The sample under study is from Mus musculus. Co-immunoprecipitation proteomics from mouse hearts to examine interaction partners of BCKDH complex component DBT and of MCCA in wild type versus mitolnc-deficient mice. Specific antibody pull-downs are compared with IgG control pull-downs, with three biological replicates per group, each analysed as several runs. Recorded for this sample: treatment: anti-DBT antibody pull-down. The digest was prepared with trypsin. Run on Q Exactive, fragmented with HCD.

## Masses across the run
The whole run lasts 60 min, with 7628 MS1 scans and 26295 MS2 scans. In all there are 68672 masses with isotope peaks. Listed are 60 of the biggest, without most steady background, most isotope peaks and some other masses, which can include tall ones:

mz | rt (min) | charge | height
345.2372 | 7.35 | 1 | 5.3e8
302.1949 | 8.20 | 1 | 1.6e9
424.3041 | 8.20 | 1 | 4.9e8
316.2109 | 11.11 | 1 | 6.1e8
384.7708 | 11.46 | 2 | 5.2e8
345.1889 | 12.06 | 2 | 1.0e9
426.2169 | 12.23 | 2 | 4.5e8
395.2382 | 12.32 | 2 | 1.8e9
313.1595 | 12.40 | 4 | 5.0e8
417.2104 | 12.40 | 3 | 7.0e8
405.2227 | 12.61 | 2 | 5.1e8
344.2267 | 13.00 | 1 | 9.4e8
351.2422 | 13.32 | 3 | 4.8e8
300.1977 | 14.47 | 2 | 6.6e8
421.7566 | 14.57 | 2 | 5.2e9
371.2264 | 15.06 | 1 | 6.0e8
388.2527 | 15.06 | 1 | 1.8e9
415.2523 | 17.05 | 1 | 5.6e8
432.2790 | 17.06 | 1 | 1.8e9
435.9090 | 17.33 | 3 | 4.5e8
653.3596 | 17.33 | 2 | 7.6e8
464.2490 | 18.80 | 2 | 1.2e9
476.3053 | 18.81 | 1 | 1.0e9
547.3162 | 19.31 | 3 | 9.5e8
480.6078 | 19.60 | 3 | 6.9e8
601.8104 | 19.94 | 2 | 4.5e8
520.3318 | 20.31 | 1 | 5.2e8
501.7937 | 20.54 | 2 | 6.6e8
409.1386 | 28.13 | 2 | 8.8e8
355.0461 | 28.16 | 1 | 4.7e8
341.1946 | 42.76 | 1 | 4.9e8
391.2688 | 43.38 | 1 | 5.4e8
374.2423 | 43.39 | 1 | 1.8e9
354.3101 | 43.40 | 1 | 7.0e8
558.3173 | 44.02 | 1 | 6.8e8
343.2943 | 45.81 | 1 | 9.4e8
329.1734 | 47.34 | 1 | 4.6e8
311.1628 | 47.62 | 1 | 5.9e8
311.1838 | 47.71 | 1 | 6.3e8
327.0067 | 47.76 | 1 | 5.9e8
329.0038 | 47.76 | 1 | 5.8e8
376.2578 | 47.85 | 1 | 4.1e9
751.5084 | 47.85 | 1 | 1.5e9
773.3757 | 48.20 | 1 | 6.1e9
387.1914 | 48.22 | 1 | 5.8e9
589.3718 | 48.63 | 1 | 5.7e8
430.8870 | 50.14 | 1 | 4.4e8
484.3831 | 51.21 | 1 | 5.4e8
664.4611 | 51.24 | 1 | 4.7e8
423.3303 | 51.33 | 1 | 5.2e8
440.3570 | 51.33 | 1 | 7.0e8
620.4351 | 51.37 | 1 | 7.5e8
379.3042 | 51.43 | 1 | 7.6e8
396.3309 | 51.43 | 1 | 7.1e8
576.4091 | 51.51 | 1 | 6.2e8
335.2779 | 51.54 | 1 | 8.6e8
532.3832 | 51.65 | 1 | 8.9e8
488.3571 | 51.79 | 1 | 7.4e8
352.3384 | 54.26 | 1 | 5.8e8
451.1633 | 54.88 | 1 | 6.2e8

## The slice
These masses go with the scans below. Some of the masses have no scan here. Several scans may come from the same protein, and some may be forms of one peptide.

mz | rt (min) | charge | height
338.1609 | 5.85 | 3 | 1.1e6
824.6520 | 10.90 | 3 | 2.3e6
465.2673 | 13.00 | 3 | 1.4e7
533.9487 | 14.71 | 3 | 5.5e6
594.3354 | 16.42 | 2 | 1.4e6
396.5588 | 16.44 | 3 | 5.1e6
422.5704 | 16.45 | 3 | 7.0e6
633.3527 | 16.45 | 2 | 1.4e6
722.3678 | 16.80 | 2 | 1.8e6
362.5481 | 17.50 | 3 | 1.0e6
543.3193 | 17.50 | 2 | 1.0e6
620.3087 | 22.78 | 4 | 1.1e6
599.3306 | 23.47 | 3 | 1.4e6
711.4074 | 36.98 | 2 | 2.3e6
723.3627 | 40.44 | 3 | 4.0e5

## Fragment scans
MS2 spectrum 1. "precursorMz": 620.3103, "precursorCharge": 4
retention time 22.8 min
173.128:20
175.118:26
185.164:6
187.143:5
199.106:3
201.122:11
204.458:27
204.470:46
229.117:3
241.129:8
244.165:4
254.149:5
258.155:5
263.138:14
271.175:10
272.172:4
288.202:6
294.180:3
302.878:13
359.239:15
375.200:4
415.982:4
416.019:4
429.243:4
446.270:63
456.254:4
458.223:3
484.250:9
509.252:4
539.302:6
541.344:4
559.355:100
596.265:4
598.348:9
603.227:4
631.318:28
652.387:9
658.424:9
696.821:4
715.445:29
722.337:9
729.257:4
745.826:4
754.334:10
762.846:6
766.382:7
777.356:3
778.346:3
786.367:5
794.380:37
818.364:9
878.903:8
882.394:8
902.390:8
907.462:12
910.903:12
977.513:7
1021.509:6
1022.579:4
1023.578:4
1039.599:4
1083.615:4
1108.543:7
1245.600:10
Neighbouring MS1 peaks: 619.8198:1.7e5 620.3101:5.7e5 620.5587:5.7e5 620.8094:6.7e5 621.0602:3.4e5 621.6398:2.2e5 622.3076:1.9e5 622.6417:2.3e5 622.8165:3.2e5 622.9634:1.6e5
Ranked matches:
  TRPEFYLNSHM(ox)DQQGVISAIR (99%)
Protein: Collagen, type VI, alpha 3 (Col6a3, J3QQ16)
Fragment ions: 559.355 = y5 | 446.270 = y4 | 794.380 = b6 | 715.445 = y7 | 631.318 = b5 | 175.118 = y1 | 173.128 = internal-IS-CO | 359.239 = y3 | 907.462 = b7 | 910.903 = b15++ | 201.122 = internal-IS | 1245.600 = b10 | 754.334 = b12++ | 271.175 = y2-NH3 | 818.364 = b13++ | 484.250 = b4 | 658.424 = y6 | 241.129 = b2-NH3 | 902.390 = b15-NH3++ | 882.394 = b14++ | 1108.543 = b9 | 766.382 = a6 | 1021.509 = b8 | 288.202 = y2 | 258.155 = b2 | 745.826 = b12-NH3++ | 456.254 = a4 | 696.821 = b11++ | 429.243 = y4-NH3 | 541.344 = y5-H2O | 777.356 = b6-NH3

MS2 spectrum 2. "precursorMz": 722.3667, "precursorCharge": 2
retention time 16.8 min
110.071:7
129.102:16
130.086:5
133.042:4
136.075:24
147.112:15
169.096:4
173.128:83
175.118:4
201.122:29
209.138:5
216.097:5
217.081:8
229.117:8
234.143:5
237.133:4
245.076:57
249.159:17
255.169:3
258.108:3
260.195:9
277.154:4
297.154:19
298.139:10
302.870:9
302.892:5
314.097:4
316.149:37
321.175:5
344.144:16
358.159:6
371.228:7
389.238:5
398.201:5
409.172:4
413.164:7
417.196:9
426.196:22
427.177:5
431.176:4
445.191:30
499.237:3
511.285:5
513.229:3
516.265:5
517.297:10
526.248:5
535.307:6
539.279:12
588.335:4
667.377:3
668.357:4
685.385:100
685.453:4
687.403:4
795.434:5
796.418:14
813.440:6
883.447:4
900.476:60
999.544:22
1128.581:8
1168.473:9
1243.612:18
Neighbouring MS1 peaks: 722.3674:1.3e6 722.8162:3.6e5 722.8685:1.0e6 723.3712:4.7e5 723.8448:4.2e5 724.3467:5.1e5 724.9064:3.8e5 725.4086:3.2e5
Ranked matches:
  SLDEVSQPAQELK (99%)
Protein: Collagen, type VI, alpha 3 (Col6a3, J3QQ16)
Fragment ions: 685.385 = y6 | 173.128 = a2 | 900.476 = y8 | 245.076 = internal-DE | 316.149 = b3 | 445.191 = b4 | 201.122 = b2 | 426.196 = internal-PAQE | 999.544 = y9 | 297.154 = internal-QPA | 1243.612 = y11 | 344.144 = internal-DEV | 129.102 = y1-H2O | 147.112 = y1 | 796.418 = y7-NH3 | 539.279 = internal-PAQEL | 298.139 = b3-H2O | 517.297 = y4 | 260.195 = y2 | 417.196 = a4 | 1128.581 = y10 | 229.117 = internal-LD | 217.081 = internal-DE-CO | 371.228 = y3-H2O | 813.440 = y7 | 358.159 = internal-LDE | 427.177 = b4-H2O | 216.097 = internal-SQ | 795.434 = y7-H2O | 526.248 = b5-H2O | 389.238 = y3 | 130.086 = y1-NH3 | 883.447 = y8-NH3 | 668.357 = y6-NH3 | 431.176 = internal-DEVS | 588.335 = y5 | 169.096 = internal-PA | 667.377 = y6-H2O | 258.108 = internal-QE

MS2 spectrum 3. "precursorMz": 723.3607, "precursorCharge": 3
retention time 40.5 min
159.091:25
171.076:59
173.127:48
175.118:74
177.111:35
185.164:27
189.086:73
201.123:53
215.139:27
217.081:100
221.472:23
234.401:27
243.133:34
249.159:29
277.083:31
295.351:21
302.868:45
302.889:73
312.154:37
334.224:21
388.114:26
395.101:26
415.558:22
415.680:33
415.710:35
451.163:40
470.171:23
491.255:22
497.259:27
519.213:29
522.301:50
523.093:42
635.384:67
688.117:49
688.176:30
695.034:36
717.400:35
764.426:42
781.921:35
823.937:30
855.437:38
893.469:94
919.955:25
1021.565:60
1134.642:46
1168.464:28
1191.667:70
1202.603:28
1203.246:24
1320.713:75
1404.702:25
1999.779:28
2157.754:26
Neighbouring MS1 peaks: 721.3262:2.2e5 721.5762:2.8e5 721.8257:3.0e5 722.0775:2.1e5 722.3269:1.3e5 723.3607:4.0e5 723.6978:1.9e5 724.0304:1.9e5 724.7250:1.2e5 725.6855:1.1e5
Ranked matches:
  TDLEM(ox)Q(deam)IEGLKEELAYLR (99%)
Protein: Keratin, type I cytoskeletal 16 (KRT16, P08779, Homo sapiens) (or a close relative), a common contaminant
Fragment ions: 217.081 = b2 | 893.469 = y7 | 1320.713 = y11 | 175.118 = y1 | 189.086 = a2 | 1191.667 = y10 | 635.384 = y5 | 1021.565 = y8 | 522.301 = y4 | 1134.642 = y9 | 764.426 = y6 | 855.437 = y14++ | 312.154 = b3-H2O | 717.400 = y12++ | 781.921 = y13++ | 243.133 = internal-LE | 277.083 = internal-EM(ox) | 519.213 = internal-LEM(ox)Q(deam) | 215.139 = internal-LE-CO | 919.955 = y15++

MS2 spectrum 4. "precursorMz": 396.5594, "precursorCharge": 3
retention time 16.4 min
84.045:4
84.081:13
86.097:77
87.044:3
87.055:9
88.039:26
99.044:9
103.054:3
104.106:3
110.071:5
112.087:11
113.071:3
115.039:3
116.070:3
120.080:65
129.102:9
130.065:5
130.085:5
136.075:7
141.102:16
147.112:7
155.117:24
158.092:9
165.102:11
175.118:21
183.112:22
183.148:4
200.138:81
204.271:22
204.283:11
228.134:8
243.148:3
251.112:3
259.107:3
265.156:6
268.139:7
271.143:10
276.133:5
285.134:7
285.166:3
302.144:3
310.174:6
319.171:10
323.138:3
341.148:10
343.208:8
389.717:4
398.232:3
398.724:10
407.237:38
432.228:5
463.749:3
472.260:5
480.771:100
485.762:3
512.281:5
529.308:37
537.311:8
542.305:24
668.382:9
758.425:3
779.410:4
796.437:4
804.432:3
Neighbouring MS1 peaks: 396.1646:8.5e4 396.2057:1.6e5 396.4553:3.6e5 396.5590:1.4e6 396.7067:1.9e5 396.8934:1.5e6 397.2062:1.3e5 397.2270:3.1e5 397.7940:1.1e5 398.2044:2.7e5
Ranked matches:
  NIFQRPLGSR (99%)
Protein: Collagen, type VI, alpha 3 (Col6a3, J3QQ16)
Fragment ions: 480.771 = y8++ | 200.138 = a2 | 86.097 = imm. L/I | 120.080 = imm. F | 407.237 = y7++ | 529.308 = y5 | 175.118 = y1 | 112.087 = imm. R-NH3 | 319.171 = y3 | 398.724 = y7-NH3++ | 87.055 = a1 | 158.092 = y1-NH3 | 668.382 = y6-NH3 | 228.134 = b2 | 343.208 = y6++ | 537.311 = y9++ | 265.156 = y5++ | 276.133 = internal-FQ | 472.260 = y8-NH3++ | 512.281 = y5-NH3 | 84.045 = imm. Q-NH3 | 796.437 = y7-NH3 | 398.232 = y7-H2O++ | 302.144 = y3-NH3 | 285.166 = internal-QR

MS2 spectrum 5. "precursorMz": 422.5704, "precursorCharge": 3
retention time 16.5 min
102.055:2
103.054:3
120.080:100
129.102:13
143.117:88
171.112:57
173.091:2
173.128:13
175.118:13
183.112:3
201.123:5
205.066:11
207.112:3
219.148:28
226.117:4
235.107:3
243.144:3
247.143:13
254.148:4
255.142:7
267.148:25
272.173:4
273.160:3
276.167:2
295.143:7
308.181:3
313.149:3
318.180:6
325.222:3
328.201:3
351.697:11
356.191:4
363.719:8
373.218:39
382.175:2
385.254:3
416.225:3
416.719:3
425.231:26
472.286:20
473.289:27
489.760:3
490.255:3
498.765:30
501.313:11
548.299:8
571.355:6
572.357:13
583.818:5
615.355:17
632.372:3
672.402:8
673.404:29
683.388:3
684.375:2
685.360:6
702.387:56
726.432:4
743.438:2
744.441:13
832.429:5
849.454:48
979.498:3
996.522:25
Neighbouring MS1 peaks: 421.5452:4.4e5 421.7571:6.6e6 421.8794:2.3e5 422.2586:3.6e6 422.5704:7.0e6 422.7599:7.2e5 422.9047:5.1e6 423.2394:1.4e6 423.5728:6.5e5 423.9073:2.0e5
Ranked matches:
  VAVFFSNKPTR (99%)
Protein: Collagen, type VI, alpha 3 (Col6a3, J3QQ16)
Fragment ions: 120.080 = imm. F | 143.117 = a2 | 171.112 = b2 | 702.387 = y6 | 849.454 = y7 | 373.218 = y3 | 498.765 = y8++ | 219.148 = internal-VF-CO | 425.231 = y7++ | 267.148 = internal-FF-CO | 996.522 = y8 | 615.355 = y5 | 247.143 = internal-VF | 175.118 = y1 | 501.313 = y4 | 351.697 = y6++ | 548.299 = y9++ | 295.143 = internal-FF | 318.180 = internal-AVF | 685.360 = y6-NH3 | 832.429 = y7-NH3 | 583.818 = y10++ | 356.191 = y3-NH3 | 308.181 = y5++ | 207.112 = internal-FS-CO | 235.107 = internal-FS | 243.144 = internal-NK | 489.760 = y8-H2O++ | 416.225 = y7-H2O++ | 490.255 = y8-NH3++ | 416.719 = y7-NH3++ | 979.498 = y8-NH3 | 382.175 = internal-FFS | 684.375 = y6-H2O | 276.167 = y2
Likely interfering peptide: VATVSLPR, 2+, precursor 421.76. Ions: 272.173 = y2 | 385.254 = y3 | 472.286 = y4 | 571.355 = y5 | 672.402 = y6 | 743.438 = y7

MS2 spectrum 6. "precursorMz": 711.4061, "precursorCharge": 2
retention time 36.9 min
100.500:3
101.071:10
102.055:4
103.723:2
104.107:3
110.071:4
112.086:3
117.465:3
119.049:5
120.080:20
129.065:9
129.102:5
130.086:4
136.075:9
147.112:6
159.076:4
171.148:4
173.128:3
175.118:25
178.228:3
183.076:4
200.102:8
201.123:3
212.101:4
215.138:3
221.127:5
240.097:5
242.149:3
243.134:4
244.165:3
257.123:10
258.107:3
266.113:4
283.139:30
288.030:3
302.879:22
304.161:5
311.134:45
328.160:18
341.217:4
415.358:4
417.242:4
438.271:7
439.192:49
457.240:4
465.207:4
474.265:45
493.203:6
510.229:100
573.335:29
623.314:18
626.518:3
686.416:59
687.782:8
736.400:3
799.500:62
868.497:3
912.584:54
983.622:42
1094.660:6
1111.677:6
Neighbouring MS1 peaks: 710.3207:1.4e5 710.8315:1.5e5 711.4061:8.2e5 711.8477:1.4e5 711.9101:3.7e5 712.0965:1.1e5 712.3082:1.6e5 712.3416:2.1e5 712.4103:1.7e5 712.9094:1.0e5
Ranked matches:
  (pyro)-QAGAQALILVGLER (99%)
Protein: Collagen, type VI, alpha 3 (Col6a3, J3QQ16)
Fragment ions: 510.229 = b6 | 799.500 = y7 | 686.416 = y6 | 912.584 = y8 | 439.192 = b5 | 311.134 = b4 | 474.265 = y4 | 983.622 = y9 | 283.139 = a4 | 573.335 = y5 | 175.118 = y1 | 623.314 = b7 | 328.160 = internal-AGAQ | 257.123 = internal-GAQ | 101.071 = imm. Q | 129.065 = internal-AG | 200.102 = internal-AQ | 493.203 = b6-NH3 | 1094.660 = y10-NH3 | 1111.677 = y10 | 240.097 = b3 | 304.161 = y2 | 212.101 = a3 | 183.076 = b2 | 102.055 = imm. E | 457.240 = y4-NH3 | 417.242 = y3 | 243.134 = internal-LE | 736.400 = b8 | 215.138 = internal-LE-CO | 112.086 = imm. R-NH3

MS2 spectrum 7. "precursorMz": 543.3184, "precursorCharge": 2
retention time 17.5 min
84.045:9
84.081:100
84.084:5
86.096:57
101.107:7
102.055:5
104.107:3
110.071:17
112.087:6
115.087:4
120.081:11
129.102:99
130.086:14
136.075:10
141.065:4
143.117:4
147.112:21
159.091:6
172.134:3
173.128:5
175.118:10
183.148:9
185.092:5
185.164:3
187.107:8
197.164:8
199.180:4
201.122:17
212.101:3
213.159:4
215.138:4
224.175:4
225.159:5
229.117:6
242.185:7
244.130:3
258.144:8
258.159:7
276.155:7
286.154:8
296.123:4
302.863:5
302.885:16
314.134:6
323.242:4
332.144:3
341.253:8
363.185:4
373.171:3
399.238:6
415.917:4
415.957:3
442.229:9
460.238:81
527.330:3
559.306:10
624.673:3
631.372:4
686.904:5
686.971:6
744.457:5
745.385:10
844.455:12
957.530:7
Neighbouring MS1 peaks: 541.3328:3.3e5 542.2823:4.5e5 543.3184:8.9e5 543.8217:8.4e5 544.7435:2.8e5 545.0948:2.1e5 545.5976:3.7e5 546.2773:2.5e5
Ranked matches:
  KLVWVPSEK (99%)
Protein: Myosin-11 (Myh11, O08638)
Fragment ions: 84.081 = imm. K-NH3 | 129.102 = y1-H2O | 460.238 = y4 | 86.096 = imm. L/I | 147.112 = y1 | 130.086 = y1-NH3 | 844.455 = y7 | 559.306 = y5 | 745.385 = y6 | 84.045 = imm. E-H2O | 442.229 = y4-H2O | 258.144 = y2-H2O | 341.253 = b3 | 957.530 = y8 | 242.185 = b2 | 101.107 = a1 | 276.155 = y2 | 399.238 = internal-LVW | 314.134 = internal-PSE | 159.091 = imm. W | 225.159 = b2-NH3 | 102.055 = imm. E | 363.185 = y3 | 323.242 = b3-H2O | 224.175 = b2-H2O | 296.123 = internal-PSE-H2O | 527.330 = b4

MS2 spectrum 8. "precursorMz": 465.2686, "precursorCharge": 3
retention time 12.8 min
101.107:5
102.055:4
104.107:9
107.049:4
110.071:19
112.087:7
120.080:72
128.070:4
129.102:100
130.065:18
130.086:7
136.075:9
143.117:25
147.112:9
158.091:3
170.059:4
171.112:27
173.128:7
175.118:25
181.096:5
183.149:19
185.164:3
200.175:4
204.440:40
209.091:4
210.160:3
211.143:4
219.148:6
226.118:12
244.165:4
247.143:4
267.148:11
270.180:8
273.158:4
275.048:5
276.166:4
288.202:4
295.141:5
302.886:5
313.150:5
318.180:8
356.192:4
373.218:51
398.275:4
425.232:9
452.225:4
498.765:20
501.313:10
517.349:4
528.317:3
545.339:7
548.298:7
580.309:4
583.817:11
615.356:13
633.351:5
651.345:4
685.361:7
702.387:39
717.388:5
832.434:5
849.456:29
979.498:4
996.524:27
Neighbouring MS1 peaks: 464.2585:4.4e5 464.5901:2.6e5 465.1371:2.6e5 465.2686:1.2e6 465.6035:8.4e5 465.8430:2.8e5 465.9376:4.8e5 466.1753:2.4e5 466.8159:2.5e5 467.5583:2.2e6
Compared with scan 5, the neutral mass is about 128.09 Da heavier. The peaks in common include scan 5's y5, y6, y7, y7++, y8, y8++, y9++ and y10++.
Ranked matches:
  KVAVFFSNKPTR (99%)
Protein: Collagen, type VI, alpha 3 (Col6a3, J3QQ16)
Fragment ions: 120.080 = imm. F | 373.218 = y3 | 702.387 = y6 | 849.456 = y7 | 996.524 = y8 | 171.112 = internal-VA | 143.117 = internal-VA-CO | 175.118 = y1 | 498.765 = y8++ | 615.356 = y5 | 583.817 = y10++ | 267.148 = internal-FF-CO | 501.313 = y4 | 425.232 = y7++ | 318.180 = internal-AVF | 270.180 = internal-VAV | 685.361 = y6-NH3 | 548.298 = y9++ | 112.087 = imm. R-NH3 | 545.339 = b5 | 219.148 = internal-VF-CO | 295.141 = internal-FF | 633.351 = y11++ | 832.434 = y7-NH3 | 101.107 = a1 | 211.143 = b2-NH3 | 200.175 = a2 | 276.166 = y2 | 356.192 = y3-NH3 | 247.143 = internal-VF | 398.275 = b4 | 517.349 = a5 | 979.498 = y8-NH3 | 528.317 = b5-NH3 | 210.160 = b2-H2O | 158.091 = y1-NH3

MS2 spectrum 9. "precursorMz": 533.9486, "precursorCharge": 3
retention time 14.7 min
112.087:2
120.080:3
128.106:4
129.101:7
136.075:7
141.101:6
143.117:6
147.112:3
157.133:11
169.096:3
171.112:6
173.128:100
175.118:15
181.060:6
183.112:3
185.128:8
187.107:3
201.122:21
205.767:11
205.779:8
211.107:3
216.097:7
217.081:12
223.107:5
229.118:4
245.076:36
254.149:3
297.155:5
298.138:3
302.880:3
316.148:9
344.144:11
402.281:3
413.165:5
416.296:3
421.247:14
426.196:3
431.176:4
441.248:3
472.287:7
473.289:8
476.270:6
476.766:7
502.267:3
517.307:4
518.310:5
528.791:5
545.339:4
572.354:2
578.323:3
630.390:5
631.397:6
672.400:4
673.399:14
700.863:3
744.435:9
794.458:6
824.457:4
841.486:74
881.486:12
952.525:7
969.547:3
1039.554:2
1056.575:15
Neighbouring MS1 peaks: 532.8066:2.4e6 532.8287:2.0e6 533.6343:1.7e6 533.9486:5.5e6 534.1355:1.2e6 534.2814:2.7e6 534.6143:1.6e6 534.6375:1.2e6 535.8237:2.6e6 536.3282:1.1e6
Compared with scan 2, the neutral mass is about 156.11 Da heavier. The peaks in common include that scan's b2 and b3. Shifted by that mass: that scan's y2 to 416.296 (y3 here), y3 to 545.339 (y4 here), y4 to 673.399 (y5 here), y5 to 744.435 (y6 here), y6 to 841.486 (y7 here).
Ranked matches:
  SLDEVSQPAQELKR (99%)
Protein: Collagen, type VI, alpha 3 (Col6a3, J3QQ16)
Fragment ions: 173.128 = a2 | 841.486 = y7 | 245.076 = internal-DE | 201.122 = b2 | 1056.575 = y9 | 175.118 = y1 | 421.247 = y7++ | 673.399 = y5 | 217.081 = internal-DE-CO | 344.144 = internal-DEV | 744.435 = y6 | 316.148 = b3 | 476.766 = y8-NH3++ | 216.097 = internal-SQ | 952.525 = y8-NH3 | 141.101 = internal-PA-CO | 476.270 = y8-H2O++ | 528.791 = y9++ | 297.155 = internal-QPA | 431.176 = internal-DEVS | 545.339 = y4 | 229.118 = internal-LD | 824.457 = y7-NH3 | 969.547 = y8 | 169.096 = internal-PA | 187.107 = internal-VS | 426.196 = internal-PAQE | 183.112 = b2-H2O | 416.296 = y3 | 578.323 = y10++ | 298.138 = b3-H2O | 1039.554 = y9-NH3 | 112.087 = imm. R-NH3

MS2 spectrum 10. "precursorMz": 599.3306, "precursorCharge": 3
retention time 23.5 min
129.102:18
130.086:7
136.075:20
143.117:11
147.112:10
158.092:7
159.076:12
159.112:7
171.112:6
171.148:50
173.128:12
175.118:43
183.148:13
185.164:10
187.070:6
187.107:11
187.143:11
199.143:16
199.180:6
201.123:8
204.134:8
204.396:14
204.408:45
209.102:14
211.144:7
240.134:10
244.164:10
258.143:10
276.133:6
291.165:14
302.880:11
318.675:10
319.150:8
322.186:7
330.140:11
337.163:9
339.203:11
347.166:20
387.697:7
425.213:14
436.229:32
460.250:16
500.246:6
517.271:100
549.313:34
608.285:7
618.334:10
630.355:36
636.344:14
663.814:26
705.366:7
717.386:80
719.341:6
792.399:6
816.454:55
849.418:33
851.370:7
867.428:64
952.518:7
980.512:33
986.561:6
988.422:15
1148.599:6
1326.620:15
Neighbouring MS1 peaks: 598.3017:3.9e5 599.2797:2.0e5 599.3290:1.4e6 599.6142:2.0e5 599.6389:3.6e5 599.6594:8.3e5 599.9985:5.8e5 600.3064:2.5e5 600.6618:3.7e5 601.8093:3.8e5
Ranked matches:
  HAQVISSSGIVSLGIGDR (90%)
Protein: Collagen, type VI, alpha 3 (Col6a3, J3QQ16)
Fragment ions: 517.271 = y5 | 717.386 = y7 | 867.428 = b9 | 816.454 = y8 | 175.118 = y1 | 630.355 = y6 | 549.313 = b5 | 980.512 = b10 | 849.418 = b9-H2O | 436.229 = b4 | 347.166 = y3 | 460.250 = y4 | 425.213 = b9-H2O++ | 636.344 = b6 | 209.102 = b2 | 173.128 = internal-IS-CO | 143.117 = internal-GI-CO | 187.107 = internal-VS | 330.140 = y3-NH3 | 618.334 = b6-H2O | 318.675 = b6++ | 258.143 = internal-SGI | 240.134 = internal-SGI-H2O | 337.163 = b3 | 201.123 = internal-IS | 319.150 = b3-H2O | 952.518 = a10 | 705.366 = b7-H2O | 159.112 = internal-VS-CO | 158.092 = y1-NH3 | 500.246 = y5-NH3 | 986.561 = y10 | 1148.599 = b12-H2O | 171.112 = internal-GI | 792.399 = b8-H2O

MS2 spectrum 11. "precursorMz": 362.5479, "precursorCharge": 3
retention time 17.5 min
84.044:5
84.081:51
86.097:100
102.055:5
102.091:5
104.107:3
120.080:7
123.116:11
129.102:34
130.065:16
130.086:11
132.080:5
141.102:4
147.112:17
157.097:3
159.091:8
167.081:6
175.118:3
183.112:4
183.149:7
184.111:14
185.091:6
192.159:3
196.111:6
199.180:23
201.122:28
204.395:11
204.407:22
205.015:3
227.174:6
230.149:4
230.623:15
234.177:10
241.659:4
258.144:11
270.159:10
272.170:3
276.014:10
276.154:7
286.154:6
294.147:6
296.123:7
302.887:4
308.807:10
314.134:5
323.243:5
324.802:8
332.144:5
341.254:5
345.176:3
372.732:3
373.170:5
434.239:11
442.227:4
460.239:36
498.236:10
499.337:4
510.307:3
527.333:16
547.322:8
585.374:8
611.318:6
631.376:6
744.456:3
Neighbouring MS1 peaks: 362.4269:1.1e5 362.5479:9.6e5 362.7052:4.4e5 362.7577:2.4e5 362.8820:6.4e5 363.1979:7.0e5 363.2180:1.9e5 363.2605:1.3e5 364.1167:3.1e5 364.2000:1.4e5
Same neutral mass as scan 7, in a different charge state and at about the same time. Recurring here: that scan's b3, b4, y1, y2 and y4.
Ranked matches:
  KLVWVPSEK (98%)
Protein: Myosin-11 (Myh11, O08638)
Fragment ions: 86.097 = imm. L/I | 84.081 = imm. K-NH3 | 460.239 = y4 | 129.102 = y1-H2O | 147.112 = y1 | 527.333 = b4 | 230.623 = y4++ | 130.086 = y1-NH3 | 258.144 = y2-H2O | 159.091 = imm. W | 296.123 = internal-PSE-H2O | 276.154 = y2 | 341.254 = b3 | 84.044 = imm. E-H2O | 314.134 = internal-PSE | 323.243 = b3-H2O | 102.055 = imm. E | 442.227 = y4-H2O | 499.337 = a4 | 510.307 = b4-NH3 | 345.176 = y3-H2O

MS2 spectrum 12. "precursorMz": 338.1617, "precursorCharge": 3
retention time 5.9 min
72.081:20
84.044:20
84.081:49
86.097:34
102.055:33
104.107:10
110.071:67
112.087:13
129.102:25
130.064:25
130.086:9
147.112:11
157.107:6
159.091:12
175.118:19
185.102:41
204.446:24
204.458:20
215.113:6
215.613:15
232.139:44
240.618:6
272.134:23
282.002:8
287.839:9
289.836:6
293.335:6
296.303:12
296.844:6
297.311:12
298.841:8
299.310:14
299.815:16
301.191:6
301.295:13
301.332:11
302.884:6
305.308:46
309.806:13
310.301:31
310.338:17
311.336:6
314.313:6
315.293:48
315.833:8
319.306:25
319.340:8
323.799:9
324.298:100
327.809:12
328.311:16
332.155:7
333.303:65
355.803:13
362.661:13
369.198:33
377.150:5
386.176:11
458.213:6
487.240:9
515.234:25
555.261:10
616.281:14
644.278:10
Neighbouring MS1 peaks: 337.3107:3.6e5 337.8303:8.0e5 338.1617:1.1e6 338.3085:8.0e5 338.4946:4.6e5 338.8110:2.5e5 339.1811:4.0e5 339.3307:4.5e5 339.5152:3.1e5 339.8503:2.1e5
Ranked matches:
  RDWGEHGR (99%)
Protein: Scaffold attachment factor B1 (Safb, D3YXK2)
Fragment ions: 110.071 = imm. H | 232.139 = y2 | 185.102 = y3++ | 369.198 = y3 | 102.055 = imm. E | 515.234 = b4 | 272.134 = b2 | 84.044 = imm. E-H2O | 175.118 = y1 | 616.281 = a5 | 362.661 = y6-NH3++ | 112.087 = imm. R-NH3 | 159.091 = imm. W | 644.278 = b5 | 555.261 = y5 | 487.240 = a4 | 332.155 = prec-H2O+++ | 240.618 = y4-H2O++ | 215.113 = y2-NH3 | 157.107 = y1-H2O | 458.213 = b3

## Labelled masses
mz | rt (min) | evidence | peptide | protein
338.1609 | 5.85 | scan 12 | RDWGEHGR | Safb
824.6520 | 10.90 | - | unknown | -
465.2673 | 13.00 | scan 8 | KVAVFFSNKPTR | Col6a3
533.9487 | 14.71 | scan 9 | SLDEVSQPAQELKR | Col6a3
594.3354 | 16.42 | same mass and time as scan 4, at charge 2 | NIFQRPLGSR | Col6a3
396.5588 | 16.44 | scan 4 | NIFQRPLGSR | Col6a3
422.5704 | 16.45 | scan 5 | VAVFFSNKPTR | Col6a3
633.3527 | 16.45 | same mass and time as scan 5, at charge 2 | VAVFFSNKPTR | Col6a3
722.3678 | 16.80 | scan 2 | SLDEVSQPAQELK | Col6a3
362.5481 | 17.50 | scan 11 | KLVWVPSEK | Myh11
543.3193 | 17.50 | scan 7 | KLVWVPSEK | Myh11
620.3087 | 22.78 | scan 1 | TRPEFYLNSHM(ox)DQQGVISAIR | Col6a3
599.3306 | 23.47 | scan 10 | HAQVISSSGIVSLGIGDR | Col6a3
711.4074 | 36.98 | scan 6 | (pyro)-QAGAQALILVGLER | Col6a3
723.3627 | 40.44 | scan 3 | TDLEM(ox)Q(deam)IEGLKEELAYLR | KRT16 of Homo sapiens (or a close relative), a contaminant

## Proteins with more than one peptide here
- Scans 1, 2, 4, 5, 6, 8, 9 and 10: 8 peptides of Collagen, type VI, alpha 3 (Col6a3, J3QQ16). These scans cover residues 153-166, 466-486, 712-721, 949-966, 1361-1374 and 1900-1911 of its 2677 residues.